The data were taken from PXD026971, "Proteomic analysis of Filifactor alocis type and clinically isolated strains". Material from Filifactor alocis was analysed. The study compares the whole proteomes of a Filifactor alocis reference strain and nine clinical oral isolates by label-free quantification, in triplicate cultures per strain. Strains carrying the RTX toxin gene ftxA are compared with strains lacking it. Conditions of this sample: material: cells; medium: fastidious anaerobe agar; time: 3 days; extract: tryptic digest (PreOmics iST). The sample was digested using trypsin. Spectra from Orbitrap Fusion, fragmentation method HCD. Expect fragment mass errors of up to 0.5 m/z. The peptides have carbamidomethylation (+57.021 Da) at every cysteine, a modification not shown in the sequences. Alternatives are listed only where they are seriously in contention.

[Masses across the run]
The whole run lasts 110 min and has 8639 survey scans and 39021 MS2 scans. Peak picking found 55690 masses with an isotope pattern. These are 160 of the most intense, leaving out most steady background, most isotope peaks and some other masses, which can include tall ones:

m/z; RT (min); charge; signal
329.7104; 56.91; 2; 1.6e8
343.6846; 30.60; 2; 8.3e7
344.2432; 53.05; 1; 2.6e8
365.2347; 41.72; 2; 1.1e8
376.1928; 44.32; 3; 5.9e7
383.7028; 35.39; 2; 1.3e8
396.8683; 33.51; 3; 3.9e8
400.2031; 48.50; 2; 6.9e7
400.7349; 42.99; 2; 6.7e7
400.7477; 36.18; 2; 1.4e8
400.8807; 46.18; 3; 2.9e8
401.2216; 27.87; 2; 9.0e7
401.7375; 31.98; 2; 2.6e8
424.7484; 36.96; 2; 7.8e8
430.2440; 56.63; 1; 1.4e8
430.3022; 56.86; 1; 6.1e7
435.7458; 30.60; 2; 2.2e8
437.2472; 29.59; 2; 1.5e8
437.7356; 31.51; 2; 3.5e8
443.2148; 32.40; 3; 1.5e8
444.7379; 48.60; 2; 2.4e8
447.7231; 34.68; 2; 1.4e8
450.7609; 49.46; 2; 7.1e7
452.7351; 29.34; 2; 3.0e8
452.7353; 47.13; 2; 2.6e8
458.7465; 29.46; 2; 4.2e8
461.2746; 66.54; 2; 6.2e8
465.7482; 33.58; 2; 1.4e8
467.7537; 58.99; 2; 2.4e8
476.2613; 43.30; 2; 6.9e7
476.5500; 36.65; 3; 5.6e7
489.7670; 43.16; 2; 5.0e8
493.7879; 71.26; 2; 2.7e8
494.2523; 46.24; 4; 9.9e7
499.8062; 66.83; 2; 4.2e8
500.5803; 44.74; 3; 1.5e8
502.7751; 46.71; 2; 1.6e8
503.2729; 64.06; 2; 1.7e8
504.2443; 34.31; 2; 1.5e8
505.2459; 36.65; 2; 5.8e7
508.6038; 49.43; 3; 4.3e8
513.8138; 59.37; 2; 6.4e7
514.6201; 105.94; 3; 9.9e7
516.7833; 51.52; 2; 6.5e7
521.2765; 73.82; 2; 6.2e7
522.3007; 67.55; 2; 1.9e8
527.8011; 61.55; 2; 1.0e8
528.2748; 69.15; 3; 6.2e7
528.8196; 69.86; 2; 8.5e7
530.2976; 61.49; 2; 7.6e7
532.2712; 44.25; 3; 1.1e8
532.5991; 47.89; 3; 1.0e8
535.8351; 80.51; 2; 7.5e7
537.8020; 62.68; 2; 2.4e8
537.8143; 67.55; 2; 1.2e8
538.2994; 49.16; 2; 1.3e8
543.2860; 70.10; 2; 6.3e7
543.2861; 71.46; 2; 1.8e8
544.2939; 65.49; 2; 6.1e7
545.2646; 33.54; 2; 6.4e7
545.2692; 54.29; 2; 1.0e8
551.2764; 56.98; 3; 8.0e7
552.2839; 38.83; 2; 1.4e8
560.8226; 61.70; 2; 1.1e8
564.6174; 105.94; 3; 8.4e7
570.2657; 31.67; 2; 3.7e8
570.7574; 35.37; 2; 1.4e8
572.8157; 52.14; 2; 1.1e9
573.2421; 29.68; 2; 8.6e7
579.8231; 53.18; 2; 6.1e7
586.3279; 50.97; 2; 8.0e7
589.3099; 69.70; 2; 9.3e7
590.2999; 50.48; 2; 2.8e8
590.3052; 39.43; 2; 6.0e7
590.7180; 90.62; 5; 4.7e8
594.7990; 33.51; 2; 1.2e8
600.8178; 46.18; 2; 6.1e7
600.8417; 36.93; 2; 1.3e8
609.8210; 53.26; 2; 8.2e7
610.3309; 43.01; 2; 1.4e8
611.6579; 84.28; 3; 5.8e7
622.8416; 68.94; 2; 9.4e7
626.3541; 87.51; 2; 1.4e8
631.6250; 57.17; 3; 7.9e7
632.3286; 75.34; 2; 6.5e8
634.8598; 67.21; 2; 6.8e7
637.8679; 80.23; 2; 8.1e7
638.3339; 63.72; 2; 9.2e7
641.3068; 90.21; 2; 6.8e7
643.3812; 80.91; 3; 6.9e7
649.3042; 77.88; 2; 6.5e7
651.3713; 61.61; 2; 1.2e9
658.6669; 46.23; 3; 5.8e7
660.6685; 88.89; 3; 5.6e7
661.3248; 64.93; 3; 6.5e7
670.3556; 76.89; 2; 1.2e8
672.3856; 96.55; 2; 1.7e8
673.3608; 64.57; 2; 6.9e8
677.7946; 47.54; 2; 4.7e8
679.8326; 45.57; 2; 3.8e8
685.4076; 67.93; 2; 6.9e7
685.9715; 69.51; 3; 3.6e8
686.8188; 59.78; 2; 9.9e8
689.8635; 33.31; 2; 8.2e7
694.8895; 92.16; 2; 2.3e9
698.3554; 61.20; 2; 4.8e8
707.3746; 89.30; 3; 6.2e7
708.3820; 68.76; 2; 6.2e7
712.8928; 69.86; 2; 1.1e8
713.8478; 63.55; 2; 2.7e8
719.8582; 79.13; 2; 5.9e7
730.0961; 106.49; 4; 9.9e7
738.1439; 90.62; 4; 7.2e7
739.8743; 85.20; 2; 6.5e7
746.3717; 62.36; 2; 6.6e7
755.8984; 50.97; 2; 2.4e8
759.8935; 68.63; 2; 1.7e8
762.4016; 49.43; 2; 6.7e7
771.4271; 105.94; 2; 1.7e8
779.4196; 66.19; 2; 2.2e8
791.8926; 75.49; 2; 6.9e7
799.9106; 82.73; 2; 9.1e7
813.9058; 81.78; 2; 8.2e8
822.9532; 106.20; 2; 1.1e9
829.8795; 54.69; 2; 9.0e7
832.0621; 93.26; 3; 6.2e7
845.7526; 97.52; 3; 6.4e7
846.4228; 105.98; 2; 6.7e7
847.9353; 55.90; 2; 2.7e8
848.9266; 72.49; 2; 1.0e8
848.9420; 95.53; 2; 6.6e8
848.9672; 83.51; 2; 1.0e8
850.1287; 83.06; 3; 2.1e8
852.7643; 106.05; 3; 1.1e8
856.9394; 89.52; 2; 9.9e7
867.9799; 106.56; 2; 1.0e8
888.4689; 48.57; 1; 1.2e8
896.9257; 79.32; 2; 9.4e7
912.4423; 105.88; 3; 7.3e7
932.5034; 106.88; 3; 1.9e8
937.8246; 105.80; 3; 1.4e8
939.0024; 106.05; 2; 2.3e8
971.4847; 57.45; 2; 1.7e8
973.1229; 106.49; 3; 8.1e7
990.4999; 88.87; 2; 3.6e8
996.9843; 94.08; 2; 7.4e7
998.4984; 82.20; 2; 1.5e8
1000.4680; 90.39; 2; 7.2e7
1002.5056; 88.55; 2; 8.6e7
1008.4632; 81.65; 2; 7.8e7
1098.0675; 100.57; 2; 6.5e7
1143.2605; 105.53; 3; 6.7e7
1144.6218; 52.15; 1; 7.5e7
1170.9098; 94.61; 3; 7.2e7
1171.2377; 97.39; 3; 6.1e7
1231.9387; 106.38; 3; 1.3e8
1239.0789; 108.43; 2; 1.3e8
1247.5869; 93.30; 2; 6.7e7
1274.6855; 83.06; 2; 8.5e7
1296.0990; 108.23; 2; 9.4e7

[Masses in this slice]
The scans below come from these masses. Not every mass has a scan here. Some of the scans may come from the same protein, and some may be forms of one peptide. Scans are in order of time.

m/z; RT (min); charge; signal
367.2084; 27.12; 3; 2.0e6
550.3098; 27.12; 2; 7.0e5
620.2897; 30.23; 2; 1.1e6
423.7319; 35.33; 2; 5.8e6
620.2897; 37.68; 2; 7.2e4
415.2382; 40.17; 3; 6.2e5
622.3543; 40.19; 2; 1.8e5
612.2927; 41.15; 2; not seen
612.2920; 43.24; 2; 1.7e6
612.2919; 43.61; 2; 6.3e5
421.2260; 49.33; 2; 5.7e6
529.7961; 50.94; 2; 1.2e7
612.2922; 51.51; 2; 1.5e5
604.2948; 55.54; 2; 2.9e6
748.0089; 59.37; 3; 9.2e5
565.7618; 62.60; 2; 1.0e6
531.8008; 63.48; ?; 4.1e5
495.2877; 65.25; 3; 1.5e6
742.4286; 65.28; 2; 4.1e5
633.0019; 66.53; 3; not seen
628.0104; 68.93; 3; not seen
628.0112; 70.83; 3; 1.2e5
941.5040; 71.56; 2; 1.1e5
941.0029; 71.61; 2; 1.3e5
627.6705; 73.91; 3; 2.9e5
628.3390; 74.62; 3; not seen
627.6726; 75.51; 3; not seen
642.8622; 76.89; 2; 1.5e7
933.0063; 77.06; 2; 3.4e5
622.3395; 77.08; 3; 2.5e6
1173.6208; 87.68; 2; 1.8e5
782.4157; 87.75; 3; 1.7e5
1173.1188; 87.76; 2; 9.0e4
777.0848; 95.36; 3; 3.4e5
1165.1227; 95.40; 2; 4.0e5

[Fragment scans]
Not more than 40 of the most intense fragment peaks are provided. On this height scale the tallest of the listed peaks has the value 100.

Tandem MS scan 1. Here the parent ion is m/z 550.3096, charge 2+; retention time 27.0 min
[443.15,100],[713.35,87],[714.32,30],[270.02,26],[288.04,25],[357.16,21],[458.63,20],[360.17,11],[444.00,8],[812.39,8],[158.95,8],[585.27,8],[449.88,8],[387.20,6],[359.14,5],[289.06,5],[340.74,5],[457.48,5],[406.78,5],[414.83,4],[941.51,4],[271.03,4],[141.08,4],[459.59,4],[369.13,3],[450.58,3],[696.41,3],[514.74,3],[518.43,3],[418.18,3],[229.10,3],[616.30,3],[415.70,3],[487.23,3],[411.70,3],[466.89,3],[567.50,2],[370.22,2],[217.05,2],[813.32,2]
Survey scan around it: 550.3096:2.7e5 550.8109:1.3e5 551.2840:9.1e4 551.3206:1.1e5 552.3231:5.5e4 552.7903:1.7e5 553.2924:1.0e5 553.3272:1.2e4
Candidate: ASEVPEAIRK (95%)
From: Small ribosomal subunit protein uS5 (rpsE, D6GQ55)
Fragment annotation: 141.08: b2-18, 158.95: b2, 270.02: b3-18, 288.04: b3, 357.16: y6^2, 359.14: a4, 369.13: b4-18, 387.20: b4, 406.78: y7^2, 487.23: y4, 514.74: y9^2, 585.27: a6, 616.30: y5, 696.41: y6-17, 713.35: y6, 714.32: y6 M+1, 812.39: y7, 813.32: y7 M+1, 941.51: y8

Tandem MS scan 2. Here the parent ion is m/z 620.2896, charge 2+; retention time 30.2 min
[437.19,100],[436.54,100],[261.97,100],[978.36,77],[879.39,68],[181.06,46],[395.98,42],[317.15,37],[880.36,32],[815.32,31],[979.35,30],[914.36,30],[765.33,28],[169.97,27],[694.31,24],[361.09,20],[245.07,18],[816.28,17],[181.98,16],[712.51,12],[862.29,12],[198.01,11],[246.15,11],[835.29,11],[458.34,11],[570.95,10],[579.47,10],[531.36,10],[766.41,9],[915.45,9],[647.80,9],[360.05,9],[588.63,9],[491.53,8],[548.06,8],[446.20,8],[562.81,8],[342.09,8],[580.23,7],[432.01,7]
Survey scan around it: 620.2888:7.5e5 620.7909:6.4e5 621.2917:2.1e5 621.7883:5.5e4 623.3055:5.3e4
Candidate: NM[+15.9949]VNATM[+15.9949]EGLK (99%)
From: Small ribosomal subunit protein uS5 (rpsE, D6GQ55)
Fragment annotation: 245.07: b2-17, 261.97: b2, 317.15: y3, 361.09: b3, 446.20: y4, 694.31: y6, 765.33: y7, 766.41: y7 M+1, 862.29: y8-17, 879.39: y8, 880.36: y8 M+1, 978.36: y9, 979.35: y9 M+1

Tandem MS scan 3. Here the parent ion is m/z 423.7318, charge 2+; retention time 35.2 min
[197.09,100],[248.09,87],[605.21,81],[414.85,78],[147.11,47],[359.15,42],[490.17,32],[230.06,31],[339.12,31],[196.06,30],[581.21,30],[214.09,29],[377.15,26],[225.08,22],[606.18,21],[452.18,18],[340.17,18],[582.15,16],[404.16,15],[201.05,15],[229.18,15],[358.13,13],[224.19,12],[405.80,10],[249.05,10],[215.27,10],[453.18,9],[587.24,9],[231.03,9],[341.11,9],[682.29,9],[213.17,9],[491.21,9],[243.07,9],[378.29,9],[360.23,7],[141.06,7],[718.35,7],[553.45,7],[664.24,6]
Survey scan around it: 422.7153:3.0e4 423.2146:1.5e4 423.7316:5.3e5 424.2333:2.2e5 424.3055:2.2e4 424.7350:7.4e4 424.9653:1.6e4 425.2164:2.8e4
Candidate: QLDLETK (99%)
From: Small ribosomal subunit protein uS5 (rpsE, D6GQ55)
Fragment annotation: 147.11: y1, 214.09: a2, 225.08: b2-17, 230.06: y2-18, 248.09: y2, 339.12: b3-18, 377.15: y3, 378.29: y3 M+1, 414.85: precursor-18^2, 452.18: b4-18, 490.17: y4, 491.21: y4 M+1, 581.21: b5-18, 587.24: y5-18, 605.21: y5, 606.18: y5 M+1, 682.29: b6-18, 718.35: y6

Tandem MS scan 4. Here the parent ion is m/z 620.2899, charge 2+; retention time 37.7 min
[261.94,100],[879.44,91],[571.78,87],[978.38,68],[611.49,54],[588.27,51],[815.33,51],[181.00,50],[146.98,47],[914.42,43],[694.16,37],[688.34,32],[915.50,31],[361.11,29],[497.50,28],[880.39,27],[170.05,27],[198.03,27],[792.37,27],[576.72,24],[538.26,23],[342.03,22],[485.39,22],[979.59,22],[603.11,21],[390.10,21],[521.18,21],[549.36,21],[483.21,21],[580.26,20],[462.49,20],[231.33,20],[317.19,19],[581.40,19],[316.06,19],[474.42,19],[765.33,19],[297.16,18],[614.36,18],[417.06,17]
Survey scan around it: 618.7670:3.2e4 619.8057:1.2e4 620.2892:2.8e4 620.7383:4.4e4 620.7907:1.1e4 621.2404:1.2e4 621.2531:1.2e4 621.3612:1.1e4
Same precursor as scan 2, but 7 min later. Recurring here: that scan's b2, b3, y3, y6, y7, y8 and y9.
Candidate: NM[+15.9949]VNATM[+15.9949]EGLK (99%)
From: Small ribosomal subunit protein uS5 (rpsE, D6GQ55)
Fragment annotation: 146.98: y1, 261.94: b2, 297.16: y5^2, 317.19: y3, 361.11: b3, 611.49: precursor-18^2, 694.16: y6, 765.33: y7, 879.44: y8, 880.39: y8 M+1, 978.38: y9

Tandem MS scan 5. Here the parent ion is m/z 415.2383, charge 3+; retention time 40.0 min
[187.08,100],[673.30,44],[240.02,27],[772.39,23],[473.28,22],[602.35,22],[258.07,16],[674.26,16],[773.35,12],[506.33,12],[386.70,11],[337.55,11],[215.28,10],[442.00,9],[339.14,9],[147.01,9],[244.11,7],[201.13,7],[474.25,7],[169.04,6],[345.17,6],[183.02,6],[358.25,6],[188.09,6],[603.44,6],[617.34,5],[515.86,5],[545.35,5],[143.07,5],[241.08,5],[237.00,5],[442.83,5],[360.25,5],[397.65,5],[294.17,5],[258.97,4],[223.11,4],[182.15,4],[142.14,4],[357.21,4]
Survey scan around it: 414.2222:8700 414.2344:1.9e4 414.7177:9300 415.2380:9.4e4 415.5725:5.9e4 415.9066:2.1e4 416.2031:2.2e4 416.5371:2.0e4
Candidate: TIEQVAELRGK (99%)
From: Small ribosomal subunit protein uS5 (rpsE, D6GQ55)
Fragment annotation: 147.01: y1, 187.08: a2, 337.55: y6^2, 360.25: y3, 386.70: y7^2, 473.28: y4, 474.25: y4 M+1, 506.33: y9-18^2, 602.35: y5, 603.44: y5 M+1, 673.30: y6, 674.26: y6 M+1, 772.39: y7, 773.35: y7 M+1

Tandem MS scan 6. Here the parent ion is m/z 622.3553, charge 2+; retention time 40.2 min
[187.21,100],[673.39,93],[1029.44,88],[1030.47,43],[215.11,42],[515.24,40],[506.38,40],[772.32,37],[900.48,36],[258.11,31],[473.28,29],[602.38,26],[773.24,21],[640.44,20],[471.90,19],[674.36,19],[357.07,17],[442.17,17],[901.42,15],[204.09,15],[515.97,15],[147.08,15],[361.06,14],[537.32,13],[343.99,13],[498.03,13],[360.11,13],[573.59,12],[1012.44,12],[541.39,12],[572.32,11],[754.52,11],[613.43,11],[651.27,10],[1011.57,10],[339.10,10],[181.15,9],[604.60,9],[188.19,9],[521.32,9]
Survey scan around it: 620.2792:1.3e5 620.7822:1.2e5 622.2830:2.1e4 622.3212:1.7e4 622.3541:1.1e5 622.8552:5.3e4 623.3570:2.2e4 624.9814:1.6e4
The same neutral mass as scan 5, at another charge and at about the same time. Recurring here: scan 5's y1, y3, y4, y5, y6 and y7.
Candidate: TIEQVAELRGK (99%)
From: Small ribosomal subunit protein uS5 (rpsE, D6GQ55)
Fragment annotation: 147.08: y1, 187.21: a2, 204.09: y2, 215.11: b2, 360.11: y3, 473.28: y4, 506.38: y9-18^2, 515.24: y9^2, 572.32: y10^2, 602.38: y5, 613.43: precursor-18^2, 673.39: y6, 674.36: y6 M+1, 772.32: y7, 773.24: y7 M+1, 900.48: y8, 901.42: y8 M+1, 1011.57: y9-18, 1029.44: y9, 1030.47: y9 M+1

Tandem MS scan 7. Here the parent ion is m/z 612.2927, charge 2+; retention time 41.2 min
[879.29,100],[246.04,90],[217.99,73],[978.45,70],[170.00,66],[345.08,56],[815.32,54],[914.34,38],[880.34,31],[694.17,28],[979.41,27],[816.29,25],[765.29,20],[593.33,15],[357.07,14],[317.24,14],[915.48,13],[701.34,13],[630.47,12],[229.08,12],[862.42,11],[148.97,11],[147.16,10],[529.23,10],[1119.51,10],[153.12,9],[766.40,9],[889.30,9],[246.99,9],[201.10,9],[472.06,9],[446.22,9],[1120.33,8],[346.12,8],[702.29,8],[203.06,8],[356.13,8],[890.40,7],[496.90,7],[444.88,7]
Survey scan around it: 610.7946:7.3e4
Compared with scan 2, the neutral mass is about 15.99 Da lighter. Shared peaks include scan 2's y3, y4, y6, y7, y8 and y9. Moved by the same mass: that scan's b2 to 246.04, b3 to 345.08.
Candidate: NMVNATM[+15.9949]EGLK (99%)
From: Small ribosomal subunit protein uS5 (rpsE, D6GQ55)
Fragment annotation: 147.16: y1, 217.99: a2, 229.08: b2-17, 246.04: b2, 317.24: y3, 345.08: b3, 446.22: y4, 593.33: y5, 694.17: y6, 765.29: y7, 766.40: y7 M+1, 862.42: y8-17, 879.29: y8, 880.34: y8 M+1, 889.30: b8-18, 978.45: y9, 979.41: y9 M+1

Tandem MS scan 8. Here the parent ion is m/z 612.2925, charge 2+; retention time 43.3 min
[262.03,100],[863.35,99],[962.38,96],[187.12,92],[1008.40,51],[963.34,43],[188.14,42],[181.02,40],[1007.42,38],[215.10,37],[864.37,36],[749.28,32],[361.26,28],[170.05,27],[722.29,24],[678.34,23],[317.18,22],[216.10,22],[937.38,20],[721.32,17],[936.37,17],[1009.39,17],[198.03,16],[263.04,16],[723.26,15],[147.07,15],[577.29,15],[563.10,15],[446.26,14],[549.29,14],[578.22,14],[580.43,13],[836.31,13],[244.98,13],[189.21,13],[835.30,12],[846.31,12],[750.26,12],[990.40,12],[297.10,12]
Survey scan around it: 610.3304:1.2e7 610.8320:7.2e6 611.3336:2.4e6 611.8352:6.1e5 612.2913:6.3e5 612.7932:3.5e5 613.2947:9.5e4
The same precursor as scan 7, but 2 min later. A modification may sit on another residue here, which would move the fragments between the two sites. Shared peaks include that scan's y1, y3 and y4.
Candidate: NM[+15.9949]VNATMEGLK (99%)
From: Small ribosomal subunit protein uS5 (rpsE, D6GQ55)
Fragment annotation: 147.07: y1, 244.98: b2-17, 262.03: b2, 317.18: y3, 446.26: y4, 577.29: y5, 678.34: y6, 749.28: y7, 750.26: y7 M+1, 846.31: y8-17, 863.35: y8, 864.37: y8 M+1, 936.37: a9, 962.38: y9, 963.34: y9 M+1

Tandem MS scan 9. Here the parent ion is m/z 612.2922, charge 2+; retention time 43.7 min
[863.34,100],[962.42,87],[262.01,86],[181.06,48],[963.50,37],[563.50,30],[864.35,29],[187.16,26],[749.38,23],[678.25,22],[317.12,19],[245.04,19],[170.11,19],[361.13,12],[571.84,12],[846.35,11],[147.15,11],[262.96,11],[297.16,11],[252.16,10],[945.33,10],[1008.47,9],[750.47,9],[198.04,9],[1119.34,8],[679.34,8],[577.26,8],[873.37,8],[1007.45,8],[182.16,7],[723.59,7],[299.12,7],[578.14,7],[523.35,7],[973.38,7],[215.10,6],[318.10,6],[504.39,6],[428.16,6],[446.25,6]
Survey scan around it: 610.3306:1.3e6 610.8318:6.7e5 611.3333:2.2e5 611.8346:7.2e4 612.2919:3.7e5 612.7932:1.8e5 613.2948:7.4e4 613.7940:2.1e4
Same precursor as scan 8 and at about the same time. The peaks in common include scan 8's y1, y3, y4, y5, y6, y7, y8 and y9.
Candidate: NM[+15.9949]VNATMEGLK (99%)
From: Small ribosomal subunit protein uS5 (rpsE, D6GQ55)
Fragment annotation: 147.15: y1, 245.04: b2-17, 262.01: b2, 299.12: y3-18, 317.12: y3, 361.13: b3, 428.16: y4-18, 446.25: y4, 577.26: y5, 678.25: y6, 679.34: y6 M+1, 749.38: y7, 750.47: y7 M+1, 846.35: y8-17, 863.34: y8, 864.35: y8 M+1, 945.33: y9-17, 962.42: y9, 963.50: y9 M+1

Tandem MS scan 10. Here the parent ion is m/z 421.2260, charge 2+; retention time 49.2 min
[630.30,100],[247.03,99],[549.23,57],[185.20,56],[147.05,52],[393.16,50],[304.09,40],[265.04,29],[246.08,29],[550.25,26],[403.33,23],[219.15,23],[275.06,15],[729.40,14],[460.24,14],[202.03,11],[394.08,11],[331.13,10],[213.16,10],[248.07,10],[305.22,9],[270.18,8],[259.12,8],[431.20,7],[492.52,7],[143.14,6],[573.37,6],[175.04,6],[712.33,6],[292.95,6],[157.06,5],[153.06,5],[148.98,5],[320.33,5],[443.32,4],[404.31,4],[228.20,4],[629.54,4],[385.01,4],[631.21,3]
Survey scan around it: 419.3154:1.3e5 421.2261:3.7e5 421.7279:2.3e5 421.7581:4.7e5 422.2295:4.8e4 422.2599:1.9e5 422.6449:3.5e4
Candidate: no peptide assigned

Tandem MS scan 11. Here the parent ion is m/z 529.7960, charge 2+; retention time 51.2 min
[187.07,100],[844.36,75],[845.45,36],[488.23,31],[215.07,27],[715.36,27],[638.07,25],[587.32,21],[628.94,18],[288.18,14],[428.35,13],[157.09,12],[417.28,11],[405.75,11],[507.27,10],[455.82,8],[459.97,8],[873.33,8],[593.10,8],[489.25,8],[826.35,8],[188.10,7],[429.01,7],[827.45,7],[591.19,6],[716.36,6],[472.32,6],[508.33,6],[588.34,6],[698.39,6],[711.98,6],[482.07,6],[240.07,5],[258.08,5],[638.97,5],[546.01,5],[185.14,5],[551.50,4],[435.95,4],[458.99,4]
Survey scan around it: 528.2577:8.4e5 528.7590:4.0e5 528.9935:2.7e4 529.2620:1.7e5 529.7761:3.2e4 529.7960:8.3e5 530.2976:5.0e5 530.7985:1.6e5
Compared with scan 5, the neutral mass is about 185.12 Da lighter. Shifted by that mass: scan 5's y4 to 288.18 (y2 here), y5 to 417.28 (y3 here), y6 to 488.23 (y4 here), y7 to 587.32 (y5 here).
Candidate: TIEQVAELR (99%)
From: Small ribosomal subunit protein uS5 (rpsE, D6GQ55)
Fragment annotation: 157.09: y1-18, 187.07: a2, 215.07: b2, 288.18: y2, 417.28: y3, 472.32: b4, 488.23: y4, 489.25: y4 M+1, 587.32: y5, 588.34: y5 M+1, 698.39: y6-17, 715.36: y6, 716.36: y6 M+1, 826.35: y7-18, 844.36: y7, 845.45: y7 M+1

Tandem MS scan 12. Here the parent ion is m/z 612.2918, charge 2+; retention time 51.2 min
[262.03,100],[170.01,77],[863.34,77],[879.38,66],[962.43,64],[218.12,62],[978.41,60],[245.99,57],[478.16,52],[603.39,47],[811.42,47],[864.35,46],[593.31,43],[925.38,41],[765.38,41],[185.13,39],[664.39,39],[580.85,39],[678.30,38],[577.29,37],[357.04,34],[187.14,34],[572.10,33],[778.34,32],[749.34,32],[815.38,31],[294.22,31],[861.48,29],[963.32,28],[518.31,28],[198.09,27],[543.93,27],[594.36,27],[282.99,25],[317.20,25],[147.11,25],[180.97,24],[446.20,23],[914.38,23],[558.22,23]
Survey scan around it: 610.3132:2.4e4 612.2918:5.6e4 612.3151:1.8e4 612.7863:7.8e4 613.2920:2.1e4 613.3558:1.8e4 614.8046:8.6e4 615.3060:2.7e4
The same precursor as scan 9, but 8 min later. The peaks in common include that scan's y1, y3, y4, y5, y6, y7, y8 and y9.
Candidate: NM[+15.9949]VNATMEGLK (85%); alternatively NMVNATM[+15.9949]EGLK (15%)
Too few site-determining ions to place the modification firmly.
From: Small ribosomal subunit protein uS5 (rpsE, D6GQ55)
Fragment annotation (top candidate): 147.11: y1, 262.03: b2, 317.20: y3, 446.20: y4, 577.29: y5, 603.39: precursor-18^2, 678.30: y6, 749.34: y7, 778.34: b7, 863.34: y8, 864.35: y8 M+1, 962.43: y9, 963.32: y9 M+1

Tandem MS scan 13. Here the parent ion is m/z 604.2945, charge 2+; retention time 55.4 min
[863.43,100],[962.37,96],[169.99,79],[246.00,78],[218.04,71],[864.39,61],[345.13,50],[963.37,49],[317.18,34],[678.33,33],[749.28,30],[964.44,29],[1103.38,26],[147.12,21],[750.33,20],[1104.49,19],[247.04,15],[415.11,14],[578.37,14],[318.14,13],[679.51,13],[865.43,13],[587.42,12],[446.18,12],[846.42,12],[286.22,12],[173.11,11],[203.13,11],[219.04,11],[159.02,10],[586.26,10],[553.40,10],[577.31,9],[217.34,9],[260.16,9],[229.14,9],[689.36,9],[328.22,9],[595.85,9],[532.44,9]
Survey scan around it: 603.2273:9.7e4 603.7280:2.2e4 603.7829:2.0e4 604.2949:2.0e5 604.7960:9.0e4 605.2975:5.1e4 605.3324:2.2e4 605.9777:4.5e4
Against scan 12, this peptide measures about 15.99 Da lighter. Recurring here: that scan's y1, y4, y5, y6, y7, y8 and y9. Shifted by that mass: scan 12's b2 to 246.00.
Candidate: NMVNATMEGLK (99%)
From: Small ribosomal subunit protein uS5 (rpsE, D6GQ55)
Fragment annotation: 147.12: y1, 218.04: a2, 229.14: b2-17, 246.00: b2, 260.16: y2, 317.18: y3 or a3, 328.22: b3-17, 345.13: b3, 446.18: y4, 577.31: y5, 678.33: y6, 679.51: y6 M+1, 749.28: y7, 846.42: y8-17, 863.43: y8, 864.39: y8 M+1, 962.37: y9, 963.37: y9 M+1

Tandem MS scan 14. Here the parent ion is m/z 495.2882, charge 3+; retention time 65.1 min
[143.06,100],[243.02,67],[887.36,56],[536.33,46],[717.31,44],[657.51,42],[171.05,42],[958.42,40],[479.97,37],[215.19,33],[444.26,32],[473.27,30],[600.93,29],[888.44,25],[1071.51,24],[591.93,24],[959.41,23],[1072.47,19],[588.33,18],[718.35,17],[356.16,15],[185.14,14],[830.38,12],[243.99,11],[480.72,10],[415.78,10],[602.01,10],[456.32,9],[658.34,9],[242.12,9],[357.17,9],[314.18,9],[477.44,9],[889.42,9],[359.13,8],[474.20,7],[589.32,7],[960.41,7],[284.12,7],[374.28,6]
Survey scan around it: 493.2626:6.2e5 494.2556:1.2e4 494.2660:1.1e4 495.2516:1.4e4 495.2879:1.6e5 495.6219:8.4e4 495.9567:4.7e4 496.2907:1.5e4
Candidate: AVLELAGIEDVRAK (99%)
From: Small ribosomal subunit protein uS5 (rpsE, D6GQ55)
Fragment annotation: 143.06: a2, 171.05: b2, 284.12: b3, 356.16: y3-18, 359.13: y6^2, 374.28: y3, 415.78: y7^2, 444.26: y8^2, 473.27: y4, 474.20: y4 M+1, 479.97: y9^2, 536.33: y10^2, 588.33: y5, 589.32: y5 M+1, 591.93: y11-18^2, 600.93: y11^2, 657.51: y12^2, 717.31: y6, 718.35: y6 M+1, 830.38: y7, 887.36: y8, 888.44: y8 M+1, 958.42: y9, 959.41: y9 M+1, 1071.51: y10, 1072.47: y10 M+1

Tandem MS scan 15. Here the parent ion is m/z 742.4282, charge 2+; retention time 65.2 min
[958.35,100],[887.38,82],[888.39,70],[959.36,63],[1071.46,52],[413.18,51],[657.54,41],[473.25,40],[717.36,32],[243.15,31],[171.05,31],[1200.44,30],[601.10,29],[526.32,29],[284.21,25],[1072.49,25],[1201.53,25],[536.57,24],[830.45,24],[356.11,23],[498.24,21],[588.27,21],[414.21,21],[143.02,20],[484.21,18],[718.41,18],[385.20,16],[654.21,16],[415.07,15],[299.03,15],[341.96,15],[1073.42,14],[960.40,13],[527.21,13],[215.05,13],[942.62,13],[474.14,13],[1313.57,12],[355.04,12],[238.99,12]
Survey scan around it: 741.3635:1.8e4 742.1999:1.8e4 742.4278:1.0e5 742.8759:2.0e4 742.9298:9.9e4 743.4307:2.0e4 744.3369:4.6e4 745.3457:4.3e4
The same neutral mass as scan 14, in a different charge state and at about the same time. Shared peaks include that scan's y6, y7, y8, y9, y10, y10^2, y11^2 and y12^2.
Candidate: AVLELAGIEDVRAK (99%)
From: Small ribosomal subunit protein uS5 (rpsE, D6GQ55)
Fragment annotation: 143.02: a2, 171.05: b2, 284.21: b3, 356.11: y3-18, 385.20: a4, 413.18: b4, 473.25: y4, 474.14: y4 M+1, 498.24: a5, 526.32: b5, 527.21: b5 M+1, 536.57: y10^2, 588.27: y5, 601.10: y11^2, 654.21: b7, 657.54: y12^2, 717.36: y6, 718.41: y6 M+1, 830.45: y7, 887.38: y8, 958.35: y9, 959.36: y9 M+1, 1071.46: y10, 1072.49: y10 M+1, 1200.44: y11, 1201.53: y11 M+1, 1313.57: y12

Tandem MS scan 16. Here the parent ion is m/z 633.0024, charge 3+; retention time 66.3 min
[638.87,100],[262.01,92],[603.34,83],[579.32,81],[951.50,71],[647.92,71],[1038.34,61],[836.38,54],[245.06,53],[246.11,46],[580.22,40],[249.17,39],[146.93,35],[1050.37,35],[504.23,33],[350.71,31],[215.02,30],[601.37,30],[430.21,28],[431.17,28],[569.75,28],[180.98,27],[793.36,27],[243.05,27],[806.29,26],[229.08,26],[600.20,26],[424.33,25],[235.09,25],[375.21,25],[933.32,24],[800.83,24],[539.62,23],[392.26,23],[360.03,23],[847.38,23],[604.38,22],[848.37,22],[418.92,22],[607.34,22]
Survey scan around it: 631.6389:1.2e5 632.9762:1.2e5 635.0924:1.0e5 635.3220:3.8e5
Candidate: NM[+15.9949]IEVPM[+15.9949]VGTTIPHVVK (99%)
From: Small ribosomal subunit protein uS5 (rpsE, D6GQ55)
Fragment annotation: 146.93: y1, 229.08: y2-17, 262.01: b2, 375.21: b3, 424.33: b7^2, 504.23: b4, 579.32: y5, 580.22: y5 M+1, 603.34: b11^2 or b5, 647.92: y12^2, 793.36: y7, 847.38: b7, 951.50: y9, 1050.37: y10

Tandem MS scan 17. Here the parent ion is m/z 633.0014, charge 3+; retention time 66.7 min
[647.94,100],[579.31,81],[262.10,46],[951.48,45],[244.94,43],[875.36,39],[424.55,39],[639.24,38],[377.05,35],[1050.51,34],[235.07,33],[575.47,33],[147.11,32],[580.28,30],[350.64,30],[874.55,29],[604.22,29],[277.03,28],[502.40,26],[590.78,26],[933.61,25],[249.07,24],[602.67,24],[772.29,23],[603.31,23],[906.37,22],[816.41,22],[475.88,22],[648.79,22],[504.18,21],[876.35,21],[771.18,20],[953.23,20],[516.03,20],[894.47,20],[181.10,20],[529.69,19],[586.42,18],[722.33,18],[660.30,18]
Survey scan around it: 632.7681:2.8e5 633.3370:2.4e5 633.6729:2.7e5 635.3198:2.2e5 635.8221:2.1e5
The same precursor as scan 16 and at about the same time. The peaks in common include that scan's b2, b4, y1, y5, y9, y10 and y12^2.
Candidate: NM[+15.9949]IEVPM[+15.9949]VGTTIPHVVK (99%)
From: Small ribosomal subunit protein uS5 (rpsE, D6GQ55)
Fragment annotation: 147.11: y1, 262.10: b2, 502.40: b9^2, 504.18: b4, 579.31: y5, 580.28: y5 M+1, 590.78: y11-17^2 or y11-18^2, 603.31: b5, 647.94: y12^2, 660.30: b12^2, 894.47: y8, 951.48: y9, 1050.51: y10

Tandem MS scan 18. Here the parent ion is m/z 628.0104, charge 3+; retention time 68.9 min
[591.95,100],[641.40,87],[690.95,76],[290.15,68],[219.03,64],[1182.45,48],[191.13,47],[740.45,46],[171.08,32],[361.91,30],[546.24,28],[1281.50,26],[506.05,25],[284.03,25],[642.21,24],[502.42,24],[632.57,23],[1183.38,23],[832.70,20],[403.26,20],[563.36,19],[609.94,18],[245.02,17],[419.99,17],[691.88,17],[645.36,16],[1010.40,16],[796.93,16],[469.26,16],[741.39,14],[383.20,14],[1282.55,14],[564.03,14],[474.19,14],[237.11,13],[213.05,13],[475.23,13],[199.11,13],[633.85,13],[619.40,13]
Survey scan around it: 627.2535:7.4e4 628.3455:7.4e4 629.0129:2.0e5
Candidate: FAALVVVGDGNGHVALGTGK (99%)
From: Small ribosomal subunit protein uS5 (rpsE, D6GQ55)
Fragment annotation: 191.13: a2, 219.03: b2, 290.15: b3, 361.91: y4, 403.26: b4, 474.19: a5, 502.42: b5, 506.05: y11^2, 546.24: y6, 563.36: y12^2, 591.95: y13^2, 619.40: b13^2, 641.40: y14^2, 645.36: y7, 690.95: y15^2, 740.45: y16^2, 796.93: y17^2, 832.70: y18^2, 1010.40: y11, 1182.45: y13, 1183.38: y13 M+1, 1281.50: y14, 1282.55: y14 M+1

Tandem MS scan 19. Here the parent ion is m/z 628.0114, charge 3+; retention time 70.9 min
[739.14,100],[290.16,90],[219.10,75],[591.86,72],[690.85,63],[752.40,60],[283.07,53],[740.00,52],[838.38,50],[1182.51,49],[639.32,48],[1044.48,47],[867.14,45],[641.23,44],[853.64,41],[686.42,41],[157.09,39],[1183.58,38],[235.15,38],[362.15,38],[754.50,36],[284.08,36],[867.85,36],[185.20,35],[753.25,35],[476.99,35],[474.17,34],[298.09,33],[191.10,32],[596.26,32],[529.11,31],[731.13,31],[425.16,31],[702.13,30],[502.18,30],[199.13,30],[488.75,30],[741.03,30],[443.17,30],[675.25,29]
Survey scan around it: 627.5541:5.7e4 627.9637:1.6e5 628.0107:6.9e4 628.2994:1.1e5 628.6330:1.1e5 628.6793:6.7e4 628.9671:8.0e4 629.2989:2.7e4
Same precursor as scan 18, but 2 min later. The peaks in common include that scan's b2, b3, b5, y4, y13, y13^2, y14^2 and y15^2.
Candidate: FAALVVVGDGNGHVALGTGK (90%)
From: Small ribosomal subunit protein uS5 (rpsE, D6GQ55)
Fragment annotation: 191.10: a2, 219.10: b2, 290.16: b3, 362.15: y4, 502.18: b5, 591.86: y13^2, 641.23: y14^2, 690.85: y15^2, 867.85: y19^2, 1182.51: y13, 1183.58: y13 M+1

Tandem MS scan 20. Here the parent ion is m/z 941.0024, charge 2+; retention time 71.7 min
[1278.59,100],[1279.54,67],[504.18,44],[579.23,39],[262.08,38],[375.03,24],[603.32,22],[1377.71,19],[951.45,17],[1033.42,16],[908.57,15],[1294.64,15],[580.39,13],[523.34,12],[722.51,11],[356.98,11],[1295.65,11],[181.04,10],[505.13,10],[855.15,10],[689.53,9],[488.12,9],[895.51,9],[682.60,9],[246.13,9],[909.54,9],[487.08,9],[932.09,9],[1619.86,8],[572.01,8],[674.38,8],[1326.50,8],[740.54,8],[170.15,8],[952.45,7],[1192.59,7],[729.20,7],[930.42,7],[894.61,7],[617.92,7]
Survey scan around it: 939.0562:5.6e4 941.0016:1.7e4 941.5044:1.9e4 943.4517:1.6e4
Relative to scan 17, the neutral mass is about 15.99 Da lighter. Shared peaks include that scan's b2, b4, b5, y5, y8 and y9.
Candidate: NM[+15.9949]IEVPMVGTTIPHVVK (99%)
From: Small ribosomal subunit protein uS5 (rpsE, D6GQ55)
Fragment annotation: 246.13: y2, 262.08: b2, 356.98: b3-18, 375.03: b3, 487.08: b4-17, 504.18: b4, 505.13: b4 M+1, 579.23: y5, 580.39: y5 M+1, 603.32: b5, 674.38: y6-18, 689.53: y13^2, 894.61: y8, 930.42: b8, 932.09: precursor-18^2, 951.45: y9, 952.45: y9 M+1, 1033.42: y10-17, 1278.59: y12, 1279.54: y12 M+1, 1377.71: y13, 1619.86: y15

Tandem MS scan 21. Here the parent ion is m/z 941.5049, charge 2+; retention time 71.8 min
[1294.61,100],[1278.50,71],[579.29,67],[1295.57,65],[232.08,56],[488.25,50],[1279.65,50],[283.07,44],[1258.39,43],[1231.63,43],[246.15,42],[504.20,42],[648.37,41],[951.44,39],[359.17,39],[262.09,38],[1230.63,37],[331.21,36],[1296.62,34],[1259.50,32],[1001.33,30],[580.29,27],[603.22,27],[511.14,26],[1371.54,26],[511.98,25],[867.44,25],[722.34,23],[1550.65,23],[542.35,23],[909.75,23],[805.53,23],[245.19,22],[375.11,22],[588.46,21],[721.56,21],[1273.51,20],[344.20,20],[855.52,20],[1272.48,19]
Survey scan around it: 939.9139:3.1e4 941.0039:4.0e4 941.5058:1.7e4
Candidate: NM[+15.9949]IEVPMVGTTIPHVVK selected as M+1 (90%)
From: Small ribosomal subunit protein uS5 (rpsE, D6GQ55)
Fragment annotation: 246.15: y2, 262.09: b2, 375.11: b3, 504.20: b4, 579.29: y5, 580.29: y5 M+1, 603.22: b5, 951.44: y9, 1278.50: y12, 1279.65: y12 M+1

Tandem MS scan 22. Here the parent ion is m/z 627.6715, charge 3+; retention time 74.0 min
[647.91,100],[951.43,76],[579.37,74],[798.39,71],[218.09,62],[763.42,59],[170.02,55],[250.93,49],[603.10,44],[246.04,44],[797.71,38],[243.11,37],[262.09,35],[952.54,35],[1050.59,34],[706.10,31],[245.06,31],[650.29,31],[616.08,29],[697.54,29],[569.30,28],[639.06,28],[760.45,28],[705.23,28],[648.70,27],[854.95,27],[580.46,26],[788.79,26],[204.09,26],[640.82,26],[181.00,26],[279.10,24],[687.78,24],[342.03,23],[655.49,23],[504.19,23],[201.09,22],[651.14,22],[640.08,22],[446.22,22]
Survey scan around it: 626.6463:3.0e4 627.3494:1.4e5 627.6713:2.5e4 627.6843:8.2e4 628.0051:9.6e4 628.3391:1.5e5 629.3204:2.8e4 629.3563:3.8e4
The same neutral mass as scan 20, at another charge, but 2 min later. Shared peaks include that scan's b2, b4, b5, y2, y5 and y9.
Candidate: NM[+15.9949]IEVPMVGTTIPHVVK (85%)
From: Small ribosomal subunit protein uS5 (rpsE, D6GQ55)
Fragment annotation: 246.04: y2, 262.09: b2, 504.19: b4, 579.37: y5, 580.46: y5 M+1, 603.10: b5, 951.43: y9, 952.54: y9 M+1, 1050.59: y10

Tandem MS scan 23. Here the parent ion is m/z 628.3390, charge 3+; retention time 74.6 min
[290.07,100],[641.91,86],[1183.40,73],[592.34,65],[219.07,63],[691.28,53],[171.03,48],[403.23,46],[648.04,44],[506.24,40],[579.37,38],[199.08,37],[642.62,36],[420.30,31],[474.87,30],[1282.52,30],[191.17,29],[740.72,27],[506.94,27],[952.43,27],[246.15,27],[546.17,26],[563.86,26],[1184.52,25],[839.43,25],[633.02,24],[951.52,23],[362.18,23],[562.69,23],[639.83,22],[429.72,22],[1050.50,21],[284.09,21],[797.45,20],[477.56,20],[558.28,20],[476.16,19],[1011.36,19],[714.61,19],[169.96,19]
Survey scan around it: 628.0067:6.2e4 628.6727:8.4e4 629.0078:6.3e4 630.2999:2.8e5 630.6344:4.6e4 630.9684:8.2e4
Against scan 19, this peptide measures about 0.98 Da heavier. The peaks in common include scan 19's b2, b3, y4, y13^2 and y15^2.
Candidate: FAALVVVGDGN[+0.9840]GHVALGTGK (98%)
From: Small ribosomal subunit protein uS5 (rpsE, D6GQ55)
Fragment annotation: 191.17: a2, 219.07: b2, 290.07: b3, 362.18: y4, 403.23: b4, 420.30: y9^2, 474.87: y5, 477.56: y10^2, 506.24: y11^2, 546.17: y6, 563.86: y12^2, 579.37: y19^3, 592.34: y13^2, 633.02: y14-18^2, 641.91: y14^2, 691.28: y15^2, 740.72: y16^2, 797.45: y17^2, 839.43: y9, 1011.36: y11, 1183.40: y13, 1184.52: y13 M+1, 1282.52: y14

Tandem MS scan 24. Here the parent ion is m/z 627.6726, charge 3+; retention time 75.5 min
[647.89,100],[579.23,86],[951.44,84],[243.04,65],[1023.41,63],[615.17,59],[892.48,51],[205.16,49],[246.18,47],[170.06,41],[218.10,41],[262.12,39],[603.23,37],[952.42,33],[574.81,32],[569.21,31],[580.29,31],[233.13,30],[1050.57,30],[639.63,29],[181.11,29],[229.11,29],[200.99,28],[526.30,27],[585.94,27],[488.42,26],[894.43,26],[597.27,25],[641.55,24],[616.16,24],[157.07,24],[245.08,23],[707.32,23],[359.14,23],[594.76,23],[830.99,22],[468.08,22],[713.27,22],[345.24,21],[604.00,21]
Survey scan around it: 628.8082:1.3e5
The same precursor as scan 22, but 2 min later. Recurring here: that scan's b2, b5, y2, y5, y9 and y10.
Candidate: NM[+15.9949]IEVPMVGTTIPHVVK (85%); alternatively NMIEVPM[+15.9949]VGTTIPHVVK (15%)
Too few site-determining ions to place the modification firmly.
From: Small ribosomal subunit protein uS5 (rpsE, D6GQ55)
Fragment annotation (top candidate): 229.11: y2-17, 245.08: b2-17, 246.18: y2, 262.12: b2, 345.24: y3, 526.30: y10^2, 579.23: y5, 580.29: y5 M+1, 603.23: b5, 639.63: y12^2, 894.43: y8, 951.44: y9, 952.42: y9 M+1, 1050.57: y10

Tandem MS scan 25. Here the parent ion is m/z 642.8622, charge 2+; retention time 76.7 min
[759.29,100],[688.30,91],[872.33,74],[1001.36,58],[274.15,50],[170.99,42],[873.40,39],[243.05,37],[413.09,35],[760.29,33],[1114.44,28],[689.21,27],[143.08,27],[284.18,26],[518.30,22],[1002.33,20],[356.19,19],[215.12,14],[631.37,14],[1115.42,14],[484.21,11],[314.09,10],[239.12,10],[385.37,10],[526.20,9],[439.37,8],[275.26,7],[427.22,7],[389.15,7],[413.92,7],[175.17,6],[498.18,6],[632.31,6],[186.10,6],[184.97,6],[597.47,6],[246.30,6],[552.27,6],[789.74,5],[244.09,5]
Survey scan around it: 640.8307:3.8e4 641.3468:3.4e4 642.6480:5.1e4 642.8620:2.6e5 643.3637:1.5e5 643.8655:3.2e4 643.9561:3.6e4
Against scan 15, this peptide measures about 199.13 Da lighter. Recurring here: that scan's b2, b3, b4 and b5. Moved by the same mass: scan 15's y4 to 274.15 (y2 here), y5 to 389.15 (y3 here), y6 to 518.30 (y4 here), y7 to 631.37 (y5 here), y8 to 688.30 (y6 here).
Candidate: AVLELAGIEDVR (99%)
From: Small ribosomal subunit protein uS5 (rpsE, D6GQ55)
Fragment annotation: 143.08: a2, 170.99: b2, 175.17: y1, 274.15: y2, 284.18: b3, 389.15: y3, 413.09: b4, 413.92: b4 M+1, 498.18: a5, 518.30: y4, 526.20: b5, 597.47: b6, 631.37: y5, 632.31: y5 M+1, 688.30: y6, 689.21: y6 M+1, 759.29: y7, 760.29: y7 M+1, 872.33: y8, 873.40: y8 M+1, 1001.36: y9, 1002.33: y9 M+1, 1114.44: y10, 1115.42: y10 M+1

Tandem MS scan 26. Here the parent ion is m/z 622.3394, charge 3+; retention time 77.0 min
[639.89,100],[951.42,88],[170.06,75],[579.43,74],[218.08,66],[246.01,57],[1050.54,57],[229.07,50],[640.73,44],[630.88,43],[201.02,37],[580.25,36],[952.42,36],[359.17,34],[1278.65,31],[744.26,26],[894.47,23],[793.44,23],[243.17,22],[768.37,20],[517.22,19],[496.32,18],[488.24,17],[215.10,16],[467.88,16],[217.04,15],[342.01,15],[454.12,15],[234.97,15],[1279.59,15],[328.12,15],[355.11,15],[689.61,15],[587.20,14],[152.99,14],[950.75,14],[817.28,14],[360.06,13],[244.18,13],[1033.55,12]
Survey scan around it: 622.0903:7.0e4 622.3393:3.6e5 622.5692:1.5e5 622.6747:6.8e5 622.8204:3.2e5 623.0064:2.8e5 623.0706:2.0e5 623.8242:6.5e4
Relative to scan 20, this peptide measures about 15.99 Da lighter. Recurring here: that scan's y5, y8, y9, y12 and y13^2. Shifted by that mass: that scan's b2 to 246.01, b3 to 359.17, b4 to 488.24, b5 to 587.20.
Candidate: NMIEVPMVGTTIPHVVK (99%)
From: Small ribosomal subunit protein uS5 (rpsE, D6GQ55)
Fragment annotation: 218.08: a2, 229.07: y2-17 or b2-17, 246.01: b2, 328.12: y3-17, 342.01: b3-17, 359.17: b3, 488.24: b4, 517.22: y10-17^2 or y10-18^2, 579.43: y5, 580.25: y5 M+1, 587.20: b5, 639.89: y12^2, 689.61: y13^2, 793.44: y7, 894.47: y8, 951.42: y9, 952.42: y9 M+1, 1033.55: y10-17, 1050.54: y10, 1278.65: y12, 1279.59: y12 M+1

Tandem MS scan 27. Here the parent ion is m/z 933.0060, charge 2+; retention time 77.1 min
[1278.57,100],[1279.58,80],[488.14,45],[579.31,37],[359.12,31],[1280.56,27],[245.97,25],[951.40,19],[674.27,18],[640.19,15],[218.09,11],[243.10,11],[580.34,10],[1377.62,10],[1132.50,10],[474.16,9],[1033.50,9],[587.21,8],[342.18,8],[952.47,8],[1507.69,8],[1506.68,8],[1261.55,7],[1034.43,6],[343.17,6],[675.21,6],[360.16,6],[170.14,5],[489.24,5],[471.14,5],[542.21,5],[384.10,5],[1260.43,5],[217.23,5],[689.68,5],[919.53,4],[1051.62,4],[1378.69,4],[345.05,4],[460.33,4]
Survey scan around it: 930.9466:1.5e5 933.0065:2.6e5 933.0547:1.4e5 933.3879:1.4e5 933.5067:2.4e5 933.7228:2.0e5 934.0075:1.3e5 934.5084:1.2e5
The same neutral mass as scan 26, in a different charge state and at about the same time. The peaks in common include that scan's b3, b4, b5, y5, y9, y12 and y12^2.
Candidate: NMIEVPMVGTTIPHVVK (90%)
From: Small ribosomal subunit protein uS5 (rpsE, D6GQ55)
Fragment annotation: 218.09: a2, 245.97: b2 or y2, 342.18: b3-17, 345.05: y3, 359.12: b3, 360.16: b3 M+1, 471.14: b4-17, 488.14: b4, 489.24: b4 M+1, 579.31: y5, 580.34: y5 M+1, 587.21: b5, 640.19: y12^2, 674.27: y6-18, 951.40: y9, 952.47: y9 M+1, 1033.50: y10-17, 1034.43: y10-17 M+1, 1261.55: y12-17, 1278.57: y12, 1279.58: y12 M+1, 1377.62: y13, 1378.69: y13 M+1, 1506.68: y14, 1507.69: y14 M+1

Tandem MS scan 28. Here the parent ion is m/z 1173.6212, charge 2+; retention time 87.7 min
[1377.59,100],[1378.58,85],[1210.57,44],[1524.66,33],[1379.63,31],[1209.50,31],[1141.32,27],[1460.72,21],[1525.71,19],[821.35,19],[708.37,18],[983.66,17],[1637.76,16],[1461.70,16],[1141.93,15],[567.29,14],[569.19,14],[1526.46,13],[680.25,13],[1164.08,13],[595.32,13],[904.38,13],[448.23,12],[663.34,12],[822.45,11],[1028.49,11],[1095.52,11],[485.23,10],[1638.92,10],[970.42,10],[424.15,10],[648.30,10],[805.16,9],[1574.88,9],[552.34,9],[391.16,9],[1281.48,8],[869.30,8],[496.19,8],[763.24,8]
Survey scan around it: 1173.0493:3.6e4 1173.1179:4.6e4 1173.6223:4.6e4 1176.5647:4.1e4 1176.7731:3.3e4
Candidate: FGAGYVIIM[+15.9949]PAPEGTGVLAGGPVR selected as M+1 (90%)
From: Small ribosomal subunit protein uS5 (rpsE, D6GQ55)
Fragment annotation: 485.23: y5, 496.19: b5, 567.29: a6, 595.32: b6, 680.25: a7, 708.37: b7, 821.35: b8, 822.45: b8 M+1, 983.66: y11, 1095.52: y12-17, 1164.08: precursor-18^2, 1209.50: y13, 1377.59: y15, 1378.58: y15 M+1, 1524.66: y16, 1525.71: y16 M+1, 1637.76: y17, 1638.92: y17 M+1

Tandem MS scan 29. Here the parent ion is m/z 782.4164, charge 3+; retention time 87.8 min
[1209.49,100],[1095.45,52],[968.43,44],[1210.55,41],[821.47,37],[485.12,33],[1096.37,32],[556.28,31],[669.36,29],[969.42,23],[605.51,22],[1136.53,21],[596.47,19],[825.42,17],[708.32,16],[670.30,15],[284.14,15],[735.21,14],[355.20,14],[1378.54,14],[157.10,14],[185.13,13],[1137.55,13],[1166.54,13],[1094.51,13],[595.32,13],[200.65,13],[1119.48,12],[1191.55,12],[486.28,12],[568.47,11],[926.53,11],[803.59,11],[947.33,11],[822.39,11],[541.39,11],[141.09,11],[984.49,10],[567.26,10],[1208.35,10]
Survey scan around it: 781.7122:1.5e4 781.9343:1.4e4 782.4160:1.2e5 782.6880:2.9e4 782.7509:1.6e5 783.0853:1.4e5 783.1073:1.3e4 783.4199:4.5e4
Candidate: FGAGYVIIM[+15.9949]PAPEGTGVLAGGPVR (90%)
From: Small ribosomal subunit protein uS5 (rpsE, D6GQ55)
Fragment annotation: 157.10: y1-18, 485.12: y5, 486.28: y5 M+1, 556.28: y6, 567.26: a6, 595.32: b6, 596.47: y13-18^2, 605.51: y13^2, 669.36: y7, 670.30: y7 M+1, 708.32: b7, 821.47: b8, 822.39: b8 M+1, 825.42: y9, 926.53: y10, 968.43: b9, 969.42: b9 M+1, 1094.51: y12-18, 1119.48: b11-17, 1136.53: b11, 1137.55: b11 M+1, 1209.49: y13, 1210.55: y13 M+1

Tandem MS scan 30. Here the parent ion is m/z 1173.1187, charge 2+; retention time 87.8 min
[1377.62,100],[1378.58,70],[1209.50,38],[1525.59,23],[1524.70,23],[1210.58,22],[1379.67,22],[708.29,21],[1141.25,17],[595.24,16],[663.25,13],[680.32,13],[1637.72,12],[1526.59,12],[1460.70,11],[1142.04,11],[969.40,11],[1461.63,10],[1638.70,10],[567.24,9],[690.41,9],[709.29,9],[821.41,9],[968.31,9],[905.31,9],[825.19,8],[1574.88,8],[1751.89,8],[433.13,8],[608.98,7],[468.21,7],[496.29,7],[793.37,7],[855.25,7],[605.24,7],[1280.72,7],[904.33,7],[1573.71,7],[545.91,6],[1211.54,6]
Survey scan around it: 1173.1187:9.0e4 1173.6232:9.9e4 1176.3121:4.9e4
The same neutral mass as scan 29, in a different charge state and at about the same time. Shared peaks include that scan's b6, b7, b8, b9, y13 and y13^2.
Candidate: FGAGYVIIM[+15.9949]PAPEGTGVLAGGPVR (90%)
From: Small ribosomal subunit protein uS5 (rpsE, D6GQ55)
Fragment annotation: 496.29: b5, 567.24: a6, 595.24: b6, 605.24: y13^2, 680.32: a7, 690.41: b7-18, 708.29: b7, 709.29: b7 M+1, 793.37: a8, 821.41: b8, 968.31: b9, 1209.50: y13, 1210.58: y13 M+1, 1280.72: y14, 1377.62: y15, 1378.58: y15 M+1, 1524.70: y16, 1525.59: y16 M+1, 1637.72: y17, 1638.70: y17 M+1

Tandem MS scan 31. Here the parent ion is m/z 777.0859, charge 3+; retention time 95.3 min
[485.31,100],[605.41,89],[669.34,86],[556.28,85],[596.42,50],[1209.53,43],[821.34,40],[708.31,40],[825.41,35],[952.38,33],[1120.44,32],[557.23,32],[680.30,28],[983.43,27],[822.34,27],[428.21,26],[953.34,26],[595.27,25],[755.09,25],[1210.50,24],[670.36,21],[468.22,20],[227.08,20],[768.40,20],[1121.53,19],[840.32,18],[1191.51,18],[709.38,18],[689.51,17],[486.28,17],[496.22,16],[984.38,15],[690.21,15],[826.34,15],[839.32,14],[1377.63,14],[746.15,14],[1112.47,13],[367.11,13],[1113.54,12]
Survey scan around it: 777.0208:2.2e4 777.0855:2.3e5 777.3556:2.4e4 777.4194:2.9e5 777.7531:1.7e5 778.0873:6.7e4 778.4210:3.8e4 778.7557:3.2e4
Against scan 30, this peptide measures about 15.99 Da lighter. Shared peaks include that scan's b5, b6, b7, b8, y13, y13^2 and y15. Moved by the same mass: scan 30's b9 to 952.38.
Candidate: FGAGYVIIMPAPEGTGVLAGGPVR (99%)
From: Small ribosomal subunit protein uS5 (rpsE, D6GQ55)
Fragment annotation: 428.21: y4, 485.31: y5, 486.28: y5 M+1, 496.22: b5, 556.28: y6, 557.23: y6 M+1, 595.27: b6, 596.42: y13-18^2, 605.41: y13^2, 669.34: y7, 670.36: y7 M+1, 680.30: a7 or y15-18^2, 689.51: y15^2, 690.21: b7-18, 708.31: b7, 709.38: b7 M+1, 755.09: y16^2, 768.40: y8, 821.34: b8, 822.34: b8 M+1, 825.41: y9, 826.34: y9 M+1, 952.38: b9, 983.43: y11, 984.38: y11 M+1, 1112.47: y12, 1120.44: b11, 1121.53: b11 M+1, 1209.53: y13, 1210.50: y13 M+1, 1377.63: y15

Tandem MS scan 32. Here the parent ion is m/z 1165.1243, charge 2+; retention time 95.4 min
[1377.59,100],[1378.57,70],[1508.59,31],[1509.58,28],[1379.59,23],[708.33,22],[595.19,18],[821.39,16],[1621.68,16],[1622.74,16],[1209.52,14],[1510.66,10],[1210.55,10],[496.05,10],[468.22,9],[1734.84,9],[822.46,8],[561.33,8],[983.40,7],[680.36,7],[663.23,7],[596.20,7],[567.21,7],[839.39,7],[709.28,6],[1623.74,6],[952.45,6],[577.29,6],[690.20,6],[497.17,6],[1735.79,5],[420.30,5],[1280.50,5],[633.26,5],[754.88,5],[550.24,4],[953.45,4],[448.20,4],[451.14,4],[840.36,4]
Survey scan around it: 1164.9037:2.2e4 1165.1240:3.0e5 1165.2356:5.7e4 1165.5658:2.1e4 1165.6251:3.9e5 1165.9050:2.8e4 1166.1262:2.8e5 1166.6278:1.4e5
Same neutral mass as scan 31, at another charge and at about the same time. Shared peaks include scan 31's b6, b7, b8, b9, y11, y13, y15 and y16^2.
Candidate: FGAGYVIIMPAPEGTGVLAGGPVR (90%)
From: Small ribosomal subunit protein uS5 (rpsE, D6GQ55)
Fragment annotation: 468.22: y5-17 or a5, 496.05: b5, 567.21: a6, 577.29: b6-18, 595.19: b6, 690.20: b7-18, 708.33: b7, 709.28: b7 M+1, 754.88: y16^2, 821.39: b8, 822.46: b8 M+1, 952.45: b9, 953.45: b9 M+1, 983.40: y11, 1209.52: y13, 1210.55: y13 M+1, 1280.50: y14, 1377.59: y15, 1378.57: y15 M+1, 1508.59: y16, 1509.58: y16 M+1, 1621.68: y17, 1622.74: y17 M+1, 1734.84: y18, 1735.79: y18 M+1

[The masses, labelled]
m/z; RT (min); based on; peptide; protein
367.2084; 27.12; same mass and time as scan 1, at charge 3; ASEVPEAIRK; rpsE
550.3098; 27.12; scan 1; ASEVPEAIRK; rpsE
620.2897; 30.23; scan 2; NM[+15.9949]VNATM[+15.9949]EGLK; rpsE
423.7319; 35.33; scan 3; QLDLETK; rpsE
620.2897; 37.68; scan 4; NM[+15.9949]VNATM[+15.9949]EGLK; rpsE
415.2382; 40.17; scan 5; TIEQVAELRGK; rpsE
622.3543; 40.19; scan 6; TIEQVAELRGK; rpsE
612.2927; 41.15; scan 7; NMVNATM[+15.9949]EGLK; rpsE
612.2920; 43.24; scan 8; NM[+15.9949]VNATMEGLK; rpsE
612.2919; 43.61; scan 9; NM[+15.9949]VNATMEGLK; rpsE
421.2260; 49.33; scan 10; unknown; -
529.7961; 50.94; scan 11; TIEQVAELR; rpsE
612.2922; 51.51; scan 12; NM[+15.9949]VNATMEGLK (site uncertain); rpsE
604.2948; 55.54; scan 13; NMVNATMEGLK; rpsE
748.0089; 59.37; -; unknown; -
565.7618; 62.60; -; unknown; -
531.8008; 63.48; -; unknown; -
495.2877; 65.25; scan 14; AVLELAGIEDVRAK; rpsE
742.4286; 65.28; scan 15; AVLELAGIEDVRAK; rpsE
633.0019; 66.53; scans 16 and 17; NM[+15.9949]IEVPM[+15.9949]VGTTIPHVVK; rpsE
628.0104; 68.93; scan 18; FAALVVVGDGNGHVALGTGK; rpsE
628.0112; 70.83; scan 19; FAALVVVGDGNGHVALGTGK; rpsE
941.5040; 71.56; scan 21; NM[+15.9949]IEVPMVGTTIPHVVK selected as M+1; rpsE
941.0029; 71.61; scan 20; NM[+15.9949]IEVPMVGTTIPHVVK; rpsE
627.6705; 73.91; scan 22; NM[+15.9949]IEVPMVGTTIPHVVK; rpsE
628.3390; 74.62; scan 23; FAALVVVGDGN[+0.9840]GHVALGTGK; rpsE
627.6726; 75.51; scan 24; NM[+15.9949]IEVPMVGTTIPHVVK (site uncertain); rpsE
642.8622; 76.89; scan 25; AVLELAGIEDVR; rpsE
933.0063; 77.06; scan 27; NMIEVPMVGTTIPHVVK; rpsE
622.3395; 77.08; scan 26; NMIEVPMVGTTIPHVVK; rpsE
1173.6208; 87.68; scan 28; FGAGYVIIM[+15.9949]PAPEGTGVLAGGPVR selected as M+1; rpsE
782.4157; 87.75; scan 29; FGAGYVIIM[+15.9949]PAPEGTGVLAGGPVR; rpsE
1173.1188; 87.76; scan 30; FGAGYVIIM[+15.9949]PAPEGTGVLAGGPVR; rpsE
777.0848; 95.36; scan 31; FGAGYVIIMPAPEGTGVLAGGPVR; rpsE
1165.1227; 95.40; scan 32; FGAGYVIIMPAPEGTGVLAGGPVR; rpsE

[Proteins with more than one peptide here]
- Scans 1, 2, 3, 4, 5, 6, 7, 8, 9, 11, 12, 13, 14, 15, 16, 17, 18, 19, 20, 21, 22, 23, 24, 25, 26, 27, 28, 29, 30, 31 and 32: 10 peptides of Small ribosomal subunit protein uS5 (rpsE, D6GQ55). These scans cover residues 10-16, 35-64, 72-88, 91-128, 137-147 and 151-161 of its 168 residues.